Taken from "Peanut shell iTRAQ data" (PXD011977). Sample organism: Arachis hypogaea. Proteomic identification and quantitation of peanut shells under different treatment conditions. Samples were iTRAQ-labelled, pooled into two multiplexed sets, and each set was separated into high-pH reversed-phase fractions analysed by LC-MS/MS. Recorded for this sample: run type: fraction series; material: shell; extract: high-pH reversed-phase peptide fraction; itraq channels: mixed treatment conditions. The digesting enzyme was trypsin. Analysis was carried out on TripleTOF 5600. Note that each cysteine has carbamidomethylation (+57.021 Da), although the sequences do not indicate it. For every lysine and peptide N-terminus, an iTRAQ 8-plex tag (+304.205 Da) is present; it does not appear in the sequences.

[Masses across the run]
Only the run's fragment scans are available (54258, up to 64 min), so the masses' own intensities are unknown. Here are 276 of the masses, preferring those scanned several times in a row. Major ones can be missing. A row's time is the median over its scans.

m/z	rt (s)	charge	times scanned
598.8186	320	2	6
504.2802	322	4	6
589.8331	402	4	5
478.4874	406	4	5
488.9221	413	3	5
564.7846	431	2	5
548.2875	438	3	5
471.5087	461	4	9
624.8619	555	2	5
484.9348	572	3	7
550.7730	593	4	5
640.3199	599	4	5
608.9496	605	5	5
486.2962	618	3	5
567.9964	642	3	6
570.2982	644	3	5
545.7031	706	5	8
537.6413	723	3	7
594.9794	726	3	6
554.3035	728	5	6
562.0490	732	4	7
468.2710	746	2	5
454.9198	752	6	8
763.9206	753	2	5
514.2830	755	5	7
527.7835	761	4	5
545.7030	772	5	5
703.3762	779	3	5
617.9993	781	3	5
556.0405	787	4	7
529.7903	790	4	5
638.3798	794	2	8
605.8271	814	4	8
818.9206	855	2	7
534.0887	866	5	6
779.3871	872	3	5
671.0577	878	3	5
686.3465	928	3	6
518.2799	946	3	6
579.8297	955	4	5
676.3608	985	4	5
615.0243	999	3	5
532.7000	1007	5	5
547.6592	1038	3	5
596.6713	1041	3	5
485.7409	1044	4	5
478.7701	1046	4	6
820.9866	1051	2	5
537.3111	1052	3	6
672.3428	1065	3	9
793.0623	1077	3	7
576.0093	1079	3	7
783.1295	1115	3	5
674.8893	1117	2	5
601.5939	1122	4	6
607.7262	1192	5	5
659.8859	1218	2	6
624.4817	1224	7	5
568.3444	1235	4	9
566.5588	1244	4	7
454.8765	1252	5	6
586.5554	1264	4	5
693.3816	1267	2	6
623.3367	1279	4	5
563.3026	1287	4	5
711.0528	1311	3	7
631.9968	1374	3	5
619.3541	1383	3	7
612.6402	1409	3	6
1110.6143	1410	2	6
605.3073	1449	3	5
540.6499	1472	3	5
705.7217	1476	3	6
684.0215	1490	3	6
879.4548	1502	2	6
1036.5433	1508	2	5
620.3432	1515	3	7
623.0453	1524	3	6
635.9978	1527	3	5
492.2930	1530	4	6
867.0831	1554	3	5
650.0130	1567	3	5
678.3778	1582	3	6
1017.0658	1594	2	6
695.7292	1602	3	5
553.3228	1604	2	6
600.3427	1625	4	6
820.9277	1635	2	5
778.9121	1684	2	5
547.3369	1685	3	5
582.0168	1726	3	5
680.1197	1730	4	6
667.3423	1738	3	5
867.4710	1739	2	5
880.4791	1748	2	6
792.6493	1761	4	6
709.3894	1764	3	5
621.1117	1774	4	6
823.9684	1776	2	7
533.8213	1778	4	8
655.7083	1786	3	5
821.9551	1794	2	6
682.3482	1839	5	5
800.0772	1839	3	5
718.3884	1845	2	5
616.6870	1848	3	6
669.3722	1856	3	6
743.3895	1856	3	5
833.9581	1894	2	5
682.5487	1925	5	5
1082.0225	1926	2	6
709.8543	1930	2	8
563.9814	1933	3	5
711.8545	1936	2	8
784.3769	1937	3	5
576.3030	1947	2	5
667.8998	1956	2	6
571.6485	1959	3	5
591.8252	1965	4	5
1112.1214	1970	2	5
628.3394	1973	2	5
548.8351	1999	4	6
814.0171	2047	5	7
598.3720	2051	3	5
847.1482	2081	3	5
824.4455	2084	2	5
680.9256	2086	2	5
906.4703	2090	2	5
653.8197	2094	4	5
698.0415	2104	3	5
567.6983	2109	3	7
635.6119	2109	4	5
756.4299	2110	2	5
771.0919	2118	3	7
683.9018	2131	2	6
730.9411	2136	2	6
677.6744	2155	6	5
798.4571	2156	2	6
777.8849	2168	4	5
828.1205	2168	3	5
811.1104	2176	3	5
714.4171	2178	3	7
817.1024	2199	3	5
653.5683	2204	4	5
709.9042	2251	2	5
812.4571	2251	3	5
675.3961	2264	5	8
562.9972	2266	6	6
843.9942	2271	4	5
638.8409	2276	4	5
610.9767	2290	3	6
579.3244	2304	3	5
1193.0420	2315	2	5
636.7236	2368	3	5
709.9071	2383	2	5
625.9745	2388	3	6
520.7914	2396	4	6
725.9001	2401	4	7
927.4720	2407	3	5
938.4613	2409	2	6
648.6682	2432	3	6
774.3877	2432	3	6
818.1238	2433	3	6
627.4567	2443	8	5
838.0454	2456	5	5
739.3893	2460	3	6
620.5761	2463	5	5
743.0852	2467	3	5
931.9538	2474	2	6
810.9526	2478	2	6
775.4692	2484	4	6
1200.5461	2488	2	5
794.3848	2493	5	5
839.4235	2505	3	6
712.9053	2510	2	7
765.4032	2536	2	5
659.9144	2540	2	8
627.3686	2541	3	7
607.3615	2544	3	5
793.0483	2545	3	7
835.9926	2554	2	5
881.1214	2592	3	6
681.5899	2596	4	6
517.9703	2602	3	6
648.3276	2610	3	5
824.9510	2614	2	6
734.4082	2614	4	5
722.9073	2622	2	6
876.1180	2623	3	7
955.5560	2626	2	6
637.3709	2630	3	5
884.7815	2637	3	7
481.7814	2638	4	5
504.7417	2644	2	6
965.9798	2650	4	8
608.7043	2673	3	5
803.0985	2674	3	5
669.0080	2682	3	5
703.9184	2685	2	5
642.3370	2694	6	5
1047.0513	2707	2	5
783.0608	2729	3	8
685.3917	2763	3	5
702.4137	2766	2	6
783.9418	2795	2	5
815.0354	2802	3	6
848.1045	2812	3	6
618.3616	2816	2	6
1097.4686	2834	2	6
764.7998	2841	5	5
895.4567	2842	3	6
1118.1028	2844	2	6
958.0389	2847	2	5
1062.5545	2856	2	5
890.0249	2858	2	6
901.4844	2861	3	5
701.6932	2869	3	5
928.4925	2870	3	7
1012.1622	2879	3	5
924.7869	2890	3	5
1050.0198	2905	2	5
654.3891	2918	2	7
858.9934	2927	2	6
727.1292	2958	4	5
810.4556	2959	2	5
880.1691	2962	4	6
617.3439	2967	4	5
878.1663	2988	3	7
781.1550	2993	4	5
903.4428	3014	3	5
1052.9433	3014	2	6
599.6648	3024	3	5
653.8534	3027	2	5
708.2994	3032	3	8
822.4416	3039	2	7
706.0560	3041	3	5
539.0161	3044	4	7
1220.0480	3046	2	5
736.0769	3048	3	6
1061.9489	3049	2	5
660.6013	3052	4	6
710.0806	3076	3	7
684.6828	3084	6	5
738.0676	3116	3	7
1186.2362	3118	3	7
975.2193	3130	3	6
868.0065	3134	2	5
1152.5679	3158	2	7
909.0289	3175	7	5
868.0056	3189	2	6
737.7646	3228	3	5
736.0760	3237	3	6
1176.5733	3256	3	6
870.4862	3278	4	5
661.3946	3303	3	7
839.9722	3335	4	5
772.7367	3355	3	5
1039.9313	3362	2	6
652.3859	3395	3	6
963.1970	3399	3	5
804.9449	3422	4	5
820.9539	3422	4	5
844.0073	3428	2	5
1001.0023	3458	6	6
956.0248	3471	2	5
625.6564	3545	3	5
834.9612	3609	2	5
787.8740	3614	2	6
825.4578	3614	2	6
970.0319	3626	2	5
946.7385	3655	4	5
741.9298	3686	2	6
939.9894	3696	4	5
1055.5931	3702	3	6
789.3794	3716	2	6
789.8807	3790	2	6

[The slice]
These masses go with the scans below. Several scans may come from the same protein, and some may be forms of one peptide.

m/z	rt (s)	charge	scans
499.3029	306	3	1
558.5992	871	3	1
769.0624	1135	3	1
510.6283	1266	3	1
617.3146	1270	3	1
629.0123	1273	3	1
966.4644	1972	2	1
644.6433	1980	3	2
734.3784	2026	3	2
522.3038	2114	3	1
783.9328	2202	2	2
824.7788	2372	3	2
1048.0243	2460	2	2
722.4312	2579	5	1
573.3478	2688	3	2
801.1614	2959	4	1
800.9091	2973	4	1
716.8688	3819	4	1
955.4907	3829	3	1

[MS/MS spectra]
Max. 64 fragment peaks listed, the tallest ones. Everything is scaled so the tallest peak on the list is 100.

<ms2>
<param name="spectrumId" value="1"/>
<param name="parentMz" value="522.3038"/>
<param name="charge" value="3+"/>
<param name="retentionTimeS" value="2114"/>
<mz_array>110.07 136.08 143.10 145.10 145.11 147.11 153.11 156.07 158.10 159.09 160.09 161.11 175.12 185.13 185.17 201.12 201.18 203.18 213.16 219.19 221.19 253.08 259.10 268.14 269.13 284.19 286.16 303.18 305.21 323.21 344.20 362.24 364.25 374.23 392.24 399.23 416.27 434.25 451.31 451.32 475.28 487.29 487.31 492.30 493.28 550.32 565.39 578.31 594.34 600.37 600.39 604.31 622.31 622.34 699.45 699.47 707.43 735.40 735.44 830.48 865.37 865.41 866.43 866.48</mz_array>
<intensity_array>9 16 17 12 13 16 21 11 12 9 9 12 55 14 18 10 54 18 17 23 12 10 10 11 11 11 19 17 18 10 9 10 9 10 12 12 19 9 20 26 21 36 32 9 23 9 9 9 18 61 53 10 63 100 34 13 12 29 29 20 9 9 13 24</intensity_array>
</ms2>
Assigned peaks: 622.34 b3; 175.12 y1; 600.39 y5; 487.29 y4; 699.45 y6; 493.28 b2; 475.28 b2-H2O; 830.48 y7; 286.16 y2-NH3; 416.27 y3; 594.34 a3; 303.18 y2; 399.23 y3-NH3; 392.24 b1; 344.20 int(LMV); 364.25 a1
Top candidate: STELMVLALQR
Conf.: confident

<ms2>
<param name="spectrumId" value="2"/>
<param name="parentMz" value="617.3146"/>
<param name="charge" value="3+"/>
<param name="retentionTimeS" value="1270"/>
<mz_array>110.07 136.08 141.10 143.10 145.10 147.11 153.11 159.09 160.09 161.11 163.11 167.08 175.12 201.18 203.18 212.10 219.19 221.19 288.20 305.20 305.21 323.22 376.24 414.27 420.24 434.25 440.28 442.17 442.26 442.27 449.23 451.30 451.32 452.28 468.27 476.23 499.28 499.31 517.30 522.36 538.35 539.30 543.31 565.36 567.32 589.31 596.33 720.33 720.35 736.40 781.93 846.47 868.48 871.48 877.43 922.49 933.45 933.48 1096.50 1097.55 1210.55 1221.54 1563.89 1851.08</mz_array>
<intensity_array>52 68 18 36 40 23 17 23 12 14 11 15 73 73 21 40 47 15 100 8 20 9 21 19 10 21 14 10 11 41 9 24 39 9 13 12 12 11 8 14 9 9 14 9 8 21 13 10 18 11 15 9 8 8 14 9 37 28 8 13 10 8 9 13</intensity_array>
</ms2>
Assigned peaks: 175.12 y1; 136.08 imm Y; 110.07 imm H; 442.27 b1; 933.45 y8; 159.09 imm W; 589.31 y4; 305.21 cleaved tag; 414.27 a1; 720.35 y5; 543.31 b2; 476.23 y3; 736.40 b4-H2O; 1210.55 y10; 1096.50 y9
Top candidate: HTPNYGGVMLWDR
Conf.: confident

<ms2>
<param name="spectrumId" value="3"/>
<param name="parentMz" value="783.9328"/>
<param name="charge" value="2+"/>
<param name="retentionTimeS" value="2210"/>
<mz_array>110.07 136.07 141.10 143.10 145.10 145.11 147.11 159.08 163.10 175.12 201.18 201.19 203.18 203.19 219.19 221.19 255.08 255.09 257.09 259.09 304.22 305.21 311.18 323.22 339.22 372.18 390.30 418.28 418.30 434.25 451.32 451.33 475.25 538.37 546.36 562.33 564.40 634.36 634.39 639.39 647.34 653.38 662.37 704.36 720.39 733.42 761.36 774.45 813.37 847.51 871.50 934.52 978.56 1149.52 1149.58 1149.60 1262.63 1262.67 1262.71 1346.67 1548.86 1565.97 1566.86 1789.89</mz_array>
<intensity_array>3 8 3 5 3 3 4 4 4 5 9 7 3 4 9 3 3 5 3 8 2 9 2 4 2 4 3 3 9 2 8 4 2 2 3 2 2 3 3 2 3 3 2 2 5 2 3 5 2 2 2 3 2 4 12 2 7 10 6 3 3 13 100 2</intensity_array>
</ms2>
Assigned peaks: 1566.86 p; 1149.58 y10; 418.30 b1; 305.21 cleaved tag; 175.12 y1; 720.39 y6; 634.36 b3; 390.30 a1
Top candidate: LSEVNPMLGFR
Conf.: fairly confident

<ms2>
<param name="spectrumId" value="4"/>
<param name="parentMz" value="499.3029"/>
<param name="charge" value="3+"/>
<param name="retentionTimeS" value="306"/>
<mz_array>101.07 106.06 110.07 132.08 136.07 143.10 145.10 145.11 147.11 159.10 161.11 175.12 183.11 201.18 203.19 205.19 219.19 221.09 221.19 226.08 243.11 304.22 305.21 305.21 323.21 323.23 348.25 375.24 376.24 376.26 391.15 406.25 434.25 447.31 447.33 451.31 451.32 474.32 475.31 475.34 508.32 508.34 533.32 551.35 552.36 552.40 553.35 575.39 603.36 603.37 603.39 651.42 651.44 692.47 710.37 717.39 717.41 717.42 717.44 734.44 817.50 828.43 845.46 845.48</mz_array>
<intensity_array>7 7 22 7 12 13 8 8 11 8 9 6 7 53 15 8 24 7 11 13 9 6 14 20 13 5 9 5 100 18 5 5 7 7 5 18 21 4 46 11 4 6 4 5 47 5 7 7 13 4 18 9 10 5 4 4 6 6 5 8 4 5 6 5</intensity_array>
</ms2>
Assigned peaks: 376.24 b1; 552.36 y2; 475.31 b2; 451.32 y1; 305.21 cleaved tag; 651.44 y3; 575.39 a3; 717.42 b4; 447.33 a2; 845.48 b5; 603.37 b3
Top candidate: AVQNQVTK
Conf.: confident

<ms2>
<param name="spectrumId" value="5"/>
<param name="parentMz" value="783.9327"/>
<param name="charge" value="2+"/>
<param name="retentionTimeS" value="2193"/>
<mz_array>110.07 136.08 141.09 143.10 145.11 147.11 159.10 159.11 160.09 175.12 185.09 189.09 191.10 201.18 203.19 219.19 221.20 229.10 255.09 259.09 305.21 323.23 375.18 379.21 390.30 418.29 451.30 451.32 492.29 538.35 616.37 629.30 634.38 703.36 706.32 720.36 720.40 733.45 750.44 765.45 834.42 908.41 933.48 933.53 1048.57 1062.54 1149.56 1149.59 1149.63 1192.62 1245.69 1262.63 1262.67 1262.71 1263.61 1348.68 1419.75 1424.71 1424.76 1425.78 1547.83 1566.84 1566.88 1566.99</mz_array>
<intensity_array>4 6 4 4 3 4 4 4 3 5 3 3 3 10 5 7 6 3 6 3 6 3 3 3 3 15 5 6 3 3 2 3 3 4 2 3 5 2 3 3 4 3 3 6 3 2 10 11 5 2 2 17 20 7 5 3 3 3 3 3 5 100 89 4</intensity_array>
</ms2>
Same precursor as scan 3 and at about the same time. Recurring here: that scan's b1, y1, y6 and y10.
Assigned peaks: 418.29 b1; 1149.56 y10; 720.40 y6; 175.12 y1; 703.36 y6-NH3; 834.42 y7; 390.30 a1; 379.21 y3; 492.29 y4; 933.48 y8; 616.37 b3-H2O; 1245.69 b9; 733.45 b4; 1062.54 y9
Top candidate: LSEVNPMLGFR
Conf.: fairly confident

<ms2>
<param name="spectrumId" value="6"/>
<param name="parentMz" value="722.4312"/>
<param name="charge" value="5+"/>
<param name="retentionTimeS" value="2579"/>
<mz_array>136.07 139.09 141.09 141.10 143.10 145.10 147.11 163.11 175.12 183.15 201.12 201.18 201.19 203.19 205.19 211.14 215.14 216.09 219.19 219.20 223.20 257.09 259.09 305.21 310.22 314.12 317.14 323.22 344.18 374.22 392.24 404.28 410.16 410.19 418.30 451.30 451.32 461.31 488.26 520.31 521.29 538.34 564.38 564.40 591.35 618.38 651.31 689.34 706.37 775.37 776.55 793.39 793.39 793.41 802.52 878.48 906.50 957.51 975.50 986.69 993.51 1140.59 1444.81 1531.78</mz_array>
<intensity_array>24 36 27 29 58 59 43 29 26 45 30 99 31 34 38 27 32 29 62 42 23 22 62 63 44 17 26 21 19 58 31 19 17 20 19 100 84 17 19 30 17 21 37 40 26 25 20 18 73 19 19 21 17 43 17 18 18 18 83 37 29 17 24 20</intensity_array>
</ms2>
Assigned peaks: 451.32 y1; 975.50 b7-H2O; 706.37 b4; 305.21 cleaved tag; 793.41 b5; 564.40 y2; 986.69 y6; 392.24 b1; 520.31 b2; 993.51 b7; 317.14 int(SQT); 591.35 b3; 344.18 int(TIE); 776.55 y4; 906.50 b6; 689.34 b4-NH3
Top candidate: SQADSLSLQSQTIELVNAKPIVLIK
Conf.: fairly confident

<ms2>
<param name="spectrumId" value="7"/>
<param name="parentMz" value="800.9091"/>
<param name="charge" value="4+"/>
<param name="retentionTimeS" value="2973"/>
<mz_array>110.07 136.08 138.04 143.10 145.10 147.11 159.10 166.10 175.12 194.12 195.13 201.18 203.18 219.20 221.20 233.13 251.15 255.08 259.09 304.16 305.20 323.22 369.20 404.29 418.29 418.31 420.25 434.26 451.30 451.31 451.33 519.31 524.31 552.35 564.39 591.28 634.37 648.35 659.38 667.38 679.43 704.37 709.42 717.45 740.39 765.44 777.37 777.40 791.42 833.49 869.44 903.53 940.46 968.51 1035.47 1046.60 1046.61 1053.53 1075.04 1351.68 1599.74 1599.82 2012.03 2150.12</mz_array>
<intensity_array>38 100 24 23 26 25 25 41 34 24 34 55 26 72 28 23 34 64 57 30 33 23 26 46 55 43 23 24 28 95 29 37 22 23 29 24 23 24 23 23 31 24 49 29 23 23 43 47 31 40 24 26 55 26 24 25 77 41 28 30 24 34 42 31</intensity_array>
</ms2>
Assigned peaks: 136.08 imm Y; 1046.61 y9; 940.46 b5; 777.40 b4; 404.29 b1; 1053.53 b6; 833.49 y7; 110.07 imm H; 519.31 b2; 175.12 y1; 648.35 b3; 659.38 int(PLFTTV)
Top candidate: VDEEYIHSVADFMVTNGRPLFTTVR
Conf.: fairly confident

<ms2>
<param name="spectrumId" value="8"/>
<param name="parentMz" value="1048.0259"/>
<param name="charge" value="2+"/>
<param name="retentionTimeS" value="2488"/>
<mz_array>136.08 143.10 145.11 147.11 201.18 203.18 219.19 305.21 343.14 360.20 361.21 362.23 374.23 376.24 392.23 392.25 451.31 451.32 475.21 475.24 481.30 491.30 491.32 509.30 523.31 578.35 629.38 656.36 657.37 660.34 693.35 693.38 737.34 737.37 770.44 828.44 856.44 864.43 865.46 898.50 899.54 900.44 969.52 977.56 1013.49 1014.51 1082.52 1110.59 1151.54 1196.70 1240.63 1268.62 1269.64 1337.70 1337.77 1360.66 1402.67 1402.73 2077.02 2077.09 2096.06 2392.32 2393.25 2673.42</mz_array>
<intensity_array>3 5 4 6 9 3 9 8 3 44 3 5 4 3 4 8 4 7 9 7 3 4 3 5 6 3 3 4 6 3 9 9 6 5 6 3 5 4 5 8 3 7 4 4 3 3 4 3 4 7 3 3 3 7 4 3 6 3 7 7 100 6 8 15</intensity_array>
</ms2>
Assigned peaks: 360.20 y3; 693.38 b4; 392.25 b1; 305.21 cleaved tag; 1402.67 y11; 856.44 b5; 969.52 b6; 491.32 b2; 1360.66 b9; 136.08 imm Y; 828.44 a5; 578.35 b3
Top candidate: SVSDYLYNNFLN(deam)GQR
Conf.: confident

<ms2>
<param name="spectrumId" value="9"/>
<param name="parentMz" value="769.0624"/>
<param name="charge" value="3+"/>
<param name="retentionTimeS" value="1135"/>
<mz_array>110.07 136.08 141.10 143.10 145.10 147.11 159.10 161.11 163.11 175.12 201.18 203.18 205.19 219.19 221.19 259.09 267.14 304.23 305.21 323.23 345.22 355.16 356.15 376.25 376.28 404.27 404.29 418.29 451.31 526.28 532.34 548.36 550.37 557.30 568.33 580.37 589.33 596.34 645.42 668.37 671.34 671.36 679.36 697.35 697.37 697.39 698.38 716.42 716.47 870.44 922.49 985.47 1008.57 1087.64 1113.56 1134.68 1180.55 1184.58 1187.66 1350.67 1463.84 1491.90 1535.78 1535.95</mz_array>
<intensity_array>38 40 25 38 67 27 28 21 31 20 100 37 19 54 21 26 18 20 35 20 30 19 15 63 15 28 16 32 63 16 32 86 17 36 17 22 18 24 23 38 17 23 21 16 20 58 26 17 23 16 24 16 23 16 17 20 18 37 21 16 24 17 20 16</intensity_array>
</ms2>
Assigned peaks: 376.25 b1; 136.08 imm Y; 110.07 imm H; 1184.58 b8; 557.30 y5; 345.22 y3; 175.12 y1; 671.34 y6; 985.47 b6; 870.44 b5
Top candidate: AYETTDQAILSHNPDLGR
Conf.: fairly confident

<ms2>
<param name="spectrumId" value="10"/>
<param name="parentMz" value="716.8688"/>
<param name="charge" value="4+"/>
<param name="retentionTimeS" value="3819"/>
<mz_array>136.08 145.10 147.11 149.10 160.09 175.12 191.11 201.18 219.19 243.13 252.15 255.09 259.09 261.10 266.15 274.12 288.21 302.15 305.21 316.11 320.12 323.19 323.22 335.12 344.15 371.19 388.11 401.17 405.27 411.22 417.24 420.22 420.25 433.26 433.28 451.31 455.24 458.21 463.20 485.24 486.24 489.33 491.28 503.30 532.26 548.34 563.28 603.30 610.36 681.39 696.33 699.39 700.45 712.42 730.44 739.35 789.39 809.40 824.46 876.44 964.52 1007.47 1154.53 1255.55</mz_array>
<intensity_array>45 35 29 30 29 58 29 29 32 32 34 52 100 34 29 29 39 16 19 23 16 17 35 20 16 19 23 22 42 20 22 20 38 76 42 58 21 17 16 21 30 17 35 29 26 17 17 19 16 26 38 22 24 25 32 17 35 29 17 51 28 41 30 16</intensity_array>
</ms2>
Assigned peaks: 175.12 y1; 876.44 y7; 405.27 a1; 1007.47 y8; 288.21 y2; 789.39 y6; 730.44 b4; 1154.53 y9; 712.42 b4-H2O; 417.24 y3
Top candidate: QPLSPPALSDDLATFMSWADEIR
Conf.: fairly confident

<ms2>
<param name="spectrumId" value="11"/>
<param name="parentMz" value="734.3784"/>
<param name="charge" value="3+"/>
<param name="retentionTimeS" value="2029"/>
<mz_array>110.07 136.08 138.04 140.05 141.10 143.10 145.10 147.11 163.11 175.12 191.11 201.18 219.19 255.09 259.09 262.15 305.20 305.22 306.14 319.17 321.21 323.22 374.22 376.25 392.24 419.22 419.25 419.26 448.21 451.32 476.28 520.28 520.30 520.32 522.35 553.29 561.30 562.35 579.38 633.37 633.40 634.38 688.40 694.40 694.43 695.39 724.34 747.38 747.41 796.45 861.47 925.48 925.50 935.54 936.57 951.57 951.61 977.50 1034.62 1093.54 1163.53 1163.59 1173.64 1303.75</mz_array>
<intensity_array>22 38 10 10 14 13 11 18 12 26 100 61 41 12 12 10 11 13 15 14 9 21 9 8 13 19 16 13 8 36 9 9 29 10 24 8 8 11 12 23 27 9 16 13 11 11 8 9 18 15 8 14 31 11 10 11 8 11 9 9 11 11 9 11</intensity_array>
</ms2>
Assigned peaks: 136.08 imm Y; 925.50 b5; 520.30 b2; 633.40 b3; 175.12 y1; 747.41 y7; 796.45 b4; 319.17 y3; 392.24 b1; 977.50 y9; 1163.53 y11; 262.15 y2; 448.21 y4; 561.30 y5
Top candidate: SQLYEIADTESVIEGSR
Conf.: confident

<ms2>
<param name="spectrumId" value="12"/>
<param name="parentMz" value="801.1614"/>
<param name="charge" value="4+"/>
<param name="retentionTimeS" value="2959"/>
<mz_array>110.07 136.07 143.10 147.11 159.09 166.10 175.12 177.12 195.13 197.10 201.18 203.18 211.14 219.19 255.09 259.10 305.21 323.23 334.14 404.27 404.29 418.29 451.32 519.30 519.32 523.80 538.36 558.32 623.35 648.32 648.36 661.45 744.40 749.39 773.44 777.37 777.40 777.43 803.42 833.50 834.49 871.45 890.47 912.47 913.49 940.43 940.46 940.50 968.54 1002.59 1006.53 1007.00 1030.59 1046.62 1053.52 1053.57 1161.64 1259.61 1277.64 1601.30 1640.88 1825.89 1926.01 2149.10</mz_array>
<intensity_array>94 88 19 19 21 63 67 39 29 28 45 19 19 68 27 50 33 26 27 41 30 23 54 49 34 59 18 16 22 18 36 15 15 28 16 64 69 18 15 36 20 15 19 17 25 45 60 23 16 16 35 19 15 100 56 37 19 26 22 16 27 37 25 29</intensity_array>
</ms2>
Compared with scan 7, the neutral mass is about 1.01 Da heavier. Shared peaks include scan 7's b2, b3, b4, b5, b6, y1, y7 and y9.
Assigned peaks: 1046.62 y9; 110.07 imm H; 136.07 imm Y; 777.40 b4; 175.12 y1; 940.46 b5; 523.80 y9^2+; 1053.52 b6; 259.10 int(EE); 519.30 b2; 404.27 b1; 1825.89 y16; 833.50 y7; 648.36 b3; 1006.53 y18^2+; 2149.10 y19; 334.14 int(ADF); 1259.61 b8-H2O; 623.35 y5; 1277.64 b8; 211.14 int(PL); 1161.64 y10; 912.47 a5
Top candidate: VDEEYIHSVADFMVTN(deam)GRPLFTTVR
Conf.: fairly confident

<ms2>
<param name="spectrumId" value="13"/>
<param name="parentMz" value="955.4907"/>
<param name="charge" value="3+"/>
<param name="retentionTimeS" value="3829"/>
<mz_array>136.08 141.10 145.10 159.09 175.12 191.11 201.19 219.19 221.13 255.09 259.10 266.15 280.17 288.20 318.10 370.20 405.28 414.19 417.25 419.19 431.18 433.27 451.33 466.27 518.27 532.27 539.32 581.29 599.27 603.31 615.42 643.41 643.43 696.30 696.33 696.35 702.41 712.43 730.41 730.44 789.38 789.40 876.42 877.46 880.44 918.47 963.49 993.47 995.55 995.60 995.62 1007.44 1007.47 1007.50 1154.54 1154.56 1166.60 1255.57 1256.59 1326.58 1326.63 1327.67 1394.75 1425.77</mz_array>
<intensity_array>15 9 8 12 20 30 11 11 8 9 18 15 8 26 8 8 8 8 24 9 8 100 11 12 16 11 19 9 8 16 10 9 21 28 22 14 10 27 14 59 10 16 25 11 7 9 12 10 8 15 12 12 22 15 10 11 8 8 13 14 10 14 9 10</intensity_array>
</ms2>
Same neutral mass as scan 10, at another charge and at about the same time. Recurring here: scan 10's b4, y1, y2, y6, y7, y8 and y9.
Assigned peaks: 433.27 b1; 730.44 b4; 712.43 b4-H2O; 288.20 y2; 876.42 y7; 417.25 y3; 1007.47 y8; 175.12 y1; 603.31 y5; 995.60 b7; 266.15 int(PPA); 159.09 imm W; 466.27 int(PPALS); 532.27 y4; 1326.63 y11; 789.38 y6; 1154.54 y9; 1425.77 b11; 615.42 a3; 643.41 b3; 318.10 int(SDD); 405.28 a1; 599.27 int(PALSDD); 1255.57 y10
Top candidate: QPLSPPALSDDLATFMSWADEIR
Conf.: confident

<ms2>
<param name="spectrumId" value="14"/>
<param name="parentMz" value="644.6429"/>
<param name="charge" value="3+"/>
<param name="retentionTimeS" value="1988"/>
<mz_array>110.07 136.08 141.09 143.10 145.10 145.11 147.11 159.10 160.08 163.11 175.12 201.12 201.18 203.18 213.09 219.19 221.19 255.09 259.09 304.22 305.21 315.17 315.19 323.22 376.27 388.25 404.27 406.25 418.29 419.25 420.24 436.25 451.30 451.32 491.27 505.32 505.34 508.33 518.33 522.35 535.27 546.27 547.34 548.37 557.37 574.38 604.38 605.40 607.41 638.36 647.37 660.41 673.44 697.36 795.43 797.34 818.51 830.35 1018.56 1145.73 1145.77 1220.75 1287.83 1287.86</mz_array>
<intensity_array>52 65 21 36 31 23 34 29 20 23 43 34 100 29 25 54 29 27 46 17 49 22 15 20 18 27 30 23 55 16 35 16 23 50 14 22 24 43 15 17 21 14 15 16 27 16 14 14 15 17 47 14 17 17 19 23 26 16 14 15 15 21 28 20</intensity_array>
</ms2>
Assigned peaks: 175.12 y1; 420.24 b1; 797.34 b4; 546.27 y4
Top candidate: DMMDIEFTVQENR
Conf.: fairly confident

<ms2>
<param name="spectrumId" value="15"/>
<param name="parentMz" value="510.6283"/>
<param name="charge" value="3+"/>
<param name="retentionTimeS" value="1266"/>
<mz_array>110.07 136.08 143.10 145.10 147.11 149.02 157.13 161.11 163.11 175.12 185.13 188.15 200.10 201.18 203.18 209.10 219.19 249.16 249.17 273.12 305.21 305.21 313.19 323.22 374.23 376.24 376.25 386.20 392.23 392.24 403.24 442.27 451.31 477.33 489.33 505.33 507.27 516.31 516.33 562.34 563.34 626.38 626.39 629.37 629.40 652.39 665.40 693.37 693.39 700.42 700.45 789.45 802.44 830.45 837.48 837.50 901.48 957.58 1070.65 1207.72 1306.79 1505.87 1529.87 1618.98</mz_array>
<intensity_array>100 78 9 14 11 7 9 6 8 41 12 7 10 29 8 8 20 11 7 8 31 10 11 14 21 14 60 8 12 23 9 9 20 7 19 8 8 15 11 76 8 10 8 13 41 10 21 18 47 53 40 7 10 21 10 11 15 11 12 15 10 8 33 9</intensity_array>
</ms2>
Assigned peaks: 110.07 imm H; 562.34 b3; 700.42 y6; 693.39 b4; 629.40 y5; 175.12 y1; 1529.87 p; 392.24 b1; 830.45 b5; 665.40 a4; 516.31 y4; 901.48 b6; 837.50 y7; 305.21 cleaved tag; 273.12 y2-NH3; 386.20 y3-NH3; 505.33 b2; 477.33 a2
Top candidate: SIGMHALLLDR
Conf.: confident

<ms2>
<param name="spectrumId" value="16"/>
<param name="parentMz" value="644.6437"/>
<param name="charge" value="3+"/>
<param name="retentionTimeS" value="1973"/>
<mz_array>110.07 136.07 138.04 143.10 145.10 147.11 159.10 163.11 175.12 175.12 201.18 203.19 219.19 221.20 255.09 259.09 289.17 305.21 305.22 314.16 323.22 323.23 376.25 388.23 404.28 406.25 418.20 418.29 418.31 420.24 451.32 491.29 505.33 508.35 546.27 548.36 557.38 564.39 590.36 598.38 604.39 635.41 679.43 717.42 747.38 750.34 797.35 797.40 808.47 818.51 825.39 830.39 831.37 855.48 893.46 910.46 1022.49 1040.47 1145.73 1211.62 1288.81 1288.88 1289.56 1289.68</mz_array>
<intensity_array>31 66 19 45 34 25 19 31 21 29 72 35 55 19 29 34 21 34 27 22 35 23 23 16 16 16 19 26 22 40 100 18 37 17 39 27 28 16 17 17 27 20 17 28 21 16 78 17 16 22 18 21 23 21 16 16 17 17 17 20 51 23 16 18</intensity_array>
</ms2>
The same precursor as scan 14 and at about the same time. Shared peaks include that scan's b1, b4 and y4.
Assigned peaks: 797.35 b4; 420.24 b1; 546.27 y4; 289.17 y2; 418.20 y3; 1022.49 y8; 893.46 y7
Top candidate: DMMDIEFTVQENR
Conf.: fairly confident

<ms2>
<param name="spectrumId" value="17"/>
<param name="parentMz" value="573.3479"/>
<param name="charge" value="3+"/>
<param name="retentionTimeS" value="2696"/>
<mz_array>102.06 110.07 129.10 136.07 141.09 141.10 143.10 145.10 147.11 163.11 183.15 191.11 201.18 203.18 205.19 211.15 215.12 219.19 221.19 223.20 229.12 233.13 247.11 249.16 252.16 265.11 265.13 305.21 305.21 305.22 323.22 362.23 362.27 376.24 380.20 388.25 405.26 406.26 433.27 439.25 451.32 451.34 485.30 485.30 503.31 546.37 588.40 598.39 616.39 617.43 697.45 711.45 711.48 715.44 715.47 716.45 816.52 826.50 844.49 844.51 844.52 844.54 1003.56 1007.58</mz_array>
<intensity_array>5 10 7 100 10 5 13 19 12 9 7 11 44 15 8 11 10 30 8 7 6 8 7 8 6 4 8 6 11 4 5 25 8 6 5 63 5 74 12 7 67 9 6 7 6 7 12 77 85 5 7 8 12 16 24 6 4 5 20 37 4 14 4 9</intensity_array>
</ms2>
Assigned peaks: 136.07 imm Y; 616.39 b3; 598.39 y2; 406.26 b1; 451.32 y1; 844.51 b5; 715.47 b4; 711.48 y3; 588.40 a3; 211.15 int(PL); 1007.58 b6; 183.15 int(PL-CO); 697.45 b4-H2O; 229.12 int(VE); 485.30 b2-H2O; 503.31 b2; 826.50 b5-H2O; 102.06 imm E; 1003.56 y5
Top candidate: TPLVEYLFK
Conf.: confident

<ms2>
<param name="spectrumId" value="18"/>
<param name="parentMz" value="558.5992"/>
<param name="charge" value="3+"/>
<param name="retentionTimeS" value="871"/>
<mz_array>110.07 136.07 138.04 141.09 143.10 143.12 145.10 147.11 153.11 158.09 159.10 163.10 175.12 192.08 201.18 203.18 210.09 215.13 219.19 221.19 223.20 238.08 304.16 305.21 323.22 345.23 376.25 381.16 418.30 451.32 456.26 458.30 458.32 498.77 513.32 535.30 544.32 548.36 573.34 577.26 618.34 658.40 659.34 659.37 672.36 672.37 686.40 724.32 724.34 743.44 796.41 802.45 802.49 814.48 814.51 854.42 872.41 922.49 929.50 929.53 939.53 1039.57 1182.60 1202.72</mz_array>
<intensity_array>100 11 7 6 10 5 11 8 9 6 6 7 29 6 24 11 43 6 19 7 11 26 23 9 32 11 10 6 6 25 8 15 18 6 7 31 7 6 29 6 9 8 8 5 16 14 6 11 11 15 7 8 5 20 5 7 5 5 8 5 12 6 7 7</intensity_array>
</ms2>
Assigned peaks: 110.07 imm H; 535.30 b2; 175.12 y1; 304.16 y2; 672.36 b3; 724.32 y6; 158.09 y1-NH3; 577.26 y5
Top candidate: TEHMFFASDER
Conf.: confident

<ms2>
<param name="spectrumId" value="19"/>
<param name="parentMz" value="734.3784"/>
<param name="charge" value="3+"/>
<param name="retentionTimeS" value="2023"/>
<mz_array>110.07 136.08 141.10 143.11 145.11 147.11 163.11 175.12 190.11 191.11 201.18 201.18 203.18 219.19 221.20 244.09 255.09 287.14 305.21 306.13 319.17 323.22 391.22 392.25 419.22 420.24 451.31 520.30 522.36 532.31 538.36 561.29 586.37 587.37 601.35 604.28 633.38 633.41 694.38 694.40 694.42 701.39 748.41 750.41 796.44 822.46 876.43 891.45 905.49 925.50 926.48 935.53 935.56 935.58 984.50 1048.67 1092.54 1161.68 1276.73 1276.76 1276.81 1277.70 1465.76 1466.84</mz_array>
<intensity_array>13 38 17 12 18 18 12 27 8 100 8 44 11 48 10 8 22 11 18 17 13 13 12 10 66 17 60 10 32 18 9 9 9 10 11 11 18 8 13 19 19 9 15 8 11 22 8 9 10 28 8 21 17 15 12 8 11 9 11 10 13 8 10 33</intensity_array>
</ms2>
The same precursor as scan 11 and at about the same time. The peaks in common include scan 11's b1, b2, b4, b5, y1, y3 and y5.
Assigned peaks: 136.08 imm Y; 925.50 b5; 175.12 y1; 633.38 b3; 319.17 y3; 796.44 b4; 520.30 b2; 392.25 b1; 561.29 y5; 876.43 y8
Top candidate: SQLYEIADTESVIEGSR
Conf.: fairly confident

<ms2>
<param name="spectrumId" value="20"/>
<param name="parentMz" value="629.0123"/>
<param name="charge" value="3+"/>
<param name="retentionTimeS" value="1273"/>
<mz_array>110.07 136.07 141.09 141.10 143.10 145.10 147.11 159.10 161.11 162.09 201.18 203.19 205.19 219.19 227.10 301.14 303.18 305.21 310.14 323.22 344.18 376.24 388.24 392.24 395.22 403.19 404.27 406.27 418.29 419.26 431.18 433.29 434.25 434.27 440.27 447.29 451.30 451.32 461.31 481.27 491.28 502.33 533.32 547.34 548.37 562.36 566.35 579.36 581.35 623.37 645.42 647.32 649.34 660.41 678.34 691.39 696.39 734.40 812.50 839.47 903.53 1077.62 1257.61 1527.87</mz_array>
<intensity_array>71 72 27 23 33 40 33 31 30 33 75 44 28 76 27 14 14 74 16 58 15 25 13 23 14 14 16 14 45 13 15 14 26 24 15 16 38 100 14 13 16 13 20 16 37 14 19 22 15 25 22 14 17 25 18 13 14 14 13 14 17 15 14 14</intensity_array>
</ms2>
Assigned peaks: no ion series assigned
Top candidate: unknown

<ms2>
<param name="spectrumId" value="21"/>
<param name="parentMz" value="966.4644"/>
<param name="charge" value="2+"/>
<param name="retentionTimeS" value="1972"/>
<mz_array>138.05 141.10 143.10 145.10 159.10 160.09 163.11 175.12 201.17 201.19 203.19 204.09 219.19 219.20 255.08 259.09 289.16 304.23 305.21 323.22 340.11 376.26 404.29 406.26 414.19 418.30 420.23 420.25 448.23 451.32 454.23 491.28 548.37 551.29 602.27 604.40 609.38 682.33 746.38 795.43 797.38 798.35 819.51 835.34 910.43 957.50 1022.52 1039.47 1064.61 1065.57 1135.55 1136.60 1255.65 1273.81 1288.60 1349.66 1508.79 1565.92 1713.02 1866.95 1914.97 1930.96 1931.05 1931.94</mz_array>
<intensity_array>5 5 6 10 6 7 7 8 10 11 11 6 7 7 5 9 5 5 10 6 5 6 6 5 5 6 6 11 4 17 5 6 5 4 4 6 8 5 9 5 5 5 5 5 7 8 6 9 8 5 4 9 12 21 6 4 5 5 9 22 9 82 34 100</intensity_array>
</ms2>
Assigned peaks: 420.25 b1; 746.38 y6; 1039.47 b6; 175.12 y1; 910.43 b5; 289.16 y2; 551.29 b2; 1135.55 y9
Top candidate: DMMDIEFTVQENR
Conf.: fairly confident

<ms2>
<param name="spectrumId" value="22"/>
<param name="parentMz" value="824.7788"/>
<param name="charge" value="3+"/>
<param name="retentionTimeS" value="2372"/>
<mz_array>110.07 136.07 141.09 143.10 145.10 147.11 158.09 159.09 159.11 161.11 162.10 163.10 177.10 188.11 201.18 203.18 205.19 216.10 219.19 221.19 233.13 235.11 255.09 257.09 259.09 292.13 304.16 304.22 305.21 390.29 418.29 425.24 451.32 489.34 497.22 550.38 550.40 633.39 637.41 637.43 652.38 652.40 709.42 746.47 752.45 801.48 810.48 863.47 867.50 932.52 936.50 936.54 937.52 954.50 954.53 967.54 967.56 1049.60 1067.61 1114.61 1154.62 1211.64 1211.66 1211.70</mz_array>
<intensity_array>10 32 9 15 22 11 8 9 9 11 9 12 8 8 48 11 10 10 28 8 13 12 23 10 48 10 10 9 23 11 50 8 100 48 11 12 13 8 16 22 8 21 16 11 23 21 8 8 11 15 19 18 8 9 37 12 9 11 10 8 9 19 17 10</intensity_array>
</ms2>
Assigned peaks: 451.32 y1; 418.29 b1; 489.34 b2; 954.53 b7; 136.07 imm Y; 752.45 y4; 637.43 y3; 652.40 b3; 936.50 b7-H2O; 1211.66 b10; 709.42 b4; 550.38 y2; 235.11 int(AY); 967.54 y6; 867.50 b6; 390.29 a1; 1049.60 b8-H2O; 292.13 int(AYG); 1067.61 b8; 1154.62 b9; 1114.61 y7; 863.47 y5-NH3; 810.48 b5
Top candidate: IAYGTGSISGFFSQDSVK
Conf.: confident

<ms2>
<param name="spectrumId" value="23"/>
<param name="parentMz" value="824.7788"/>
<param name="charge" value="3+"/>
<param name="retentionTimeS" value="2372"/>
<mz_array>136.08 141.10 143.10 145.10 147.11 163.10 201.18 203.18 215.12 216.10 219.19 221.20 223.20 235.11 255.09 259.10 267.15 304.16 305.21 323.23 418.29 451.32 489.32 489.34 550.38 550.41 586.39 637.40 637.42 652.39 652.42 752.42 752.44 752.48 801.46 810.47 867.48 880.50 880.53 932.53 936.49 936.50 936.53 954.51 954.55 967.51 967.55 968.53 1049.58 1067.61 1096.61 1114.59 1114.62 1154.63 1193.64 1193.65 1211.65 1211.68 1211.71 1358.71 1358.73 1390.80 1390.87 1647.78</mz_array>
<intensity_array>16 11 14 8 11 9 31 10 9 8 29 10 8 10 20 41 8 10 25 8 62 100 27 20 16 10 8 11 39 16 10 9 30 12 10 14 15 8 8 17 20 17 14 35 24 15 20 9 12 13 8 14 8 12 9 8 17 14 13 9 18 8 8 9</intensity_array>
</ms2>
Same precursor as scan 22 and at about the same time. Recurring here: that scan's b9, b10, y1, y2, y3, y4, y6 and y7.
Assigned peaks: 451.32 y1; 418.29 b1; 637.42 y3; 954.51 b7; 752.44 y4; 305.21 cleaved tag; 489.34 b2; 967.55 y6; 1358.73 b11; 936.50 b7-H2O; 1211.65 b10; 652.39 b3; 550.38 y2; 136.08 imm Y; 867.48 b6; 1114.59 y7; 810.47 b5; 1067.61 b8; 1154.63 b9; 1049.58 b8-H2O; 216.10 int(SQ); 1193.65 b10-H2O; 1096.61 y7-H2O; 880.50 y5
Top candidate: IAYGTGSISGFFSQDSVK
Conf.: confident

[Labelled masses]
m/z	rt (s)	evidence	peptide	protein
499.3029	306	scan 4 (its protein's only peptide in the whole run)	AVQNQVTK	60S ribosomal protein (A0A444XCX8) (rests on one peptide)
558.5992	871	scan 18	TEHMFFASDER	pyruvate, phosphate dikinase (A0A445AX59)
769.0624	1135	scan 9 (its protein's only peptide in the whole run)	AYETTDQAILSHNPDLGR	protein-serine/threonine phosphatase (A0A444WZ71) (rests on one peptide)
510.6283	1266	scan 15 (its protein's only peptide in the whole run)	SIGMHALLLDR	Haloacid dehalogenase-like hydrolase domain-containing protein 3 (A0A445DI91) (rests on one peptide)
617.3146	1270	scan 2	HTPNYGGVMLWDR	Acidic endochitinase (A0A6B9VCC1)
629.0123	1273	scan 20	unknown	-
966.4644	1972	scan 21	DMMDIEFTVQENR	pyruvate, phosphate dikinase (A0A445AX59)
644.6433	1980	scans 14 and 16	DMMDIEFTVQENR	pyruvate, phosphate dikinase (A0A445AX59)
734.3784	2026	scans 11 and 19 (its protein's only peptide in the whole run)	SQLYEIADTESVIEGSR	Protein NRT1/ PTR FAMILY 8.1 (A0A445EW44) (rests on one peptide)
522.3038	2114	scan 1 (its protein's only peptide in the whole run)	STELMVLALQR	Bifunctional dethiobiotin synthetase/7,8-diamino-pelargonic acid aminotransferase (A0A445AV36) (rests on one peptide)
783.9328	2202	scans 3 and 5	LSEVNPMLGFR	pyruvate, phosphate dikinase (A0A445AX59)
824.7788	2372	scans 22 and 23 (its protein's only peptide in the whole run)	IAYGTGSISGFFSQDSVK	Aspartic proteinase (A0A445CN27) (rests on one peptide)
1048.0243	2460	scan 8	SVSDYLYNNFLN(deam)GQR	Acidic endochitinase (A0A6B9VCC1)
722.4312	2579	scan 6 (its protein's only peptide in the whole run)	SQADSLSLQSQTIELVNAKPIVLIK	N-acyl-aliphatic-L-amino acid amidohydrolase (A0A445DF26) (rests on one peptide)
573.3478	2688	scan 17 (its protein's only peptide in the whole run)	TPLVEYLFK	Tropinone reductase (A0A445DQP2) (rests on one peptide)
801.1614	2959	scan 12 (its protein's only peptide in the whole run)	VDEEYIHSVADFMVTN(deam)GRPLFTTVR	Benzyl alcohol O-benzoyltransferase (A0A445BJY0) (rests on one peptide)
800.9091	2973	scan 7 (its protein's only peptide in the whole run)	VDEEYIHSVADFMVTNGRPLFTTVR	Benzyl alcohol O-benzoyltransferase (A0A445BJY0) (rests on one peptide)
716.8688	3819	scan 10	QPLSPPALSDDLATFMSWADEIR	pyruvate, phosphate dikinase (A0A445AX59)
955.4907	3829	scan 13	QPLSPPALSDDLATFMSWADEIR	pyruvate, phosphate dikinase (A0A445AX59)

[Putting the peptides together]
- Scans 2 and 8: 2 peptides of Acidic endochitinase (DS421_19g668200, A0A6B9VCC1). These scans cover residues 123-137 and 273-285 of its 339 residues.
- Scans 3, 5, 10, 13, 14, 16, 18 and 21: 4 peptides of pyruvate, phosphate dikinase (Ahy_B01g055796, A0A445AX59). These scans cover residues 400-412, 592-614, 644-654 and 740-750 of its 1152 residues.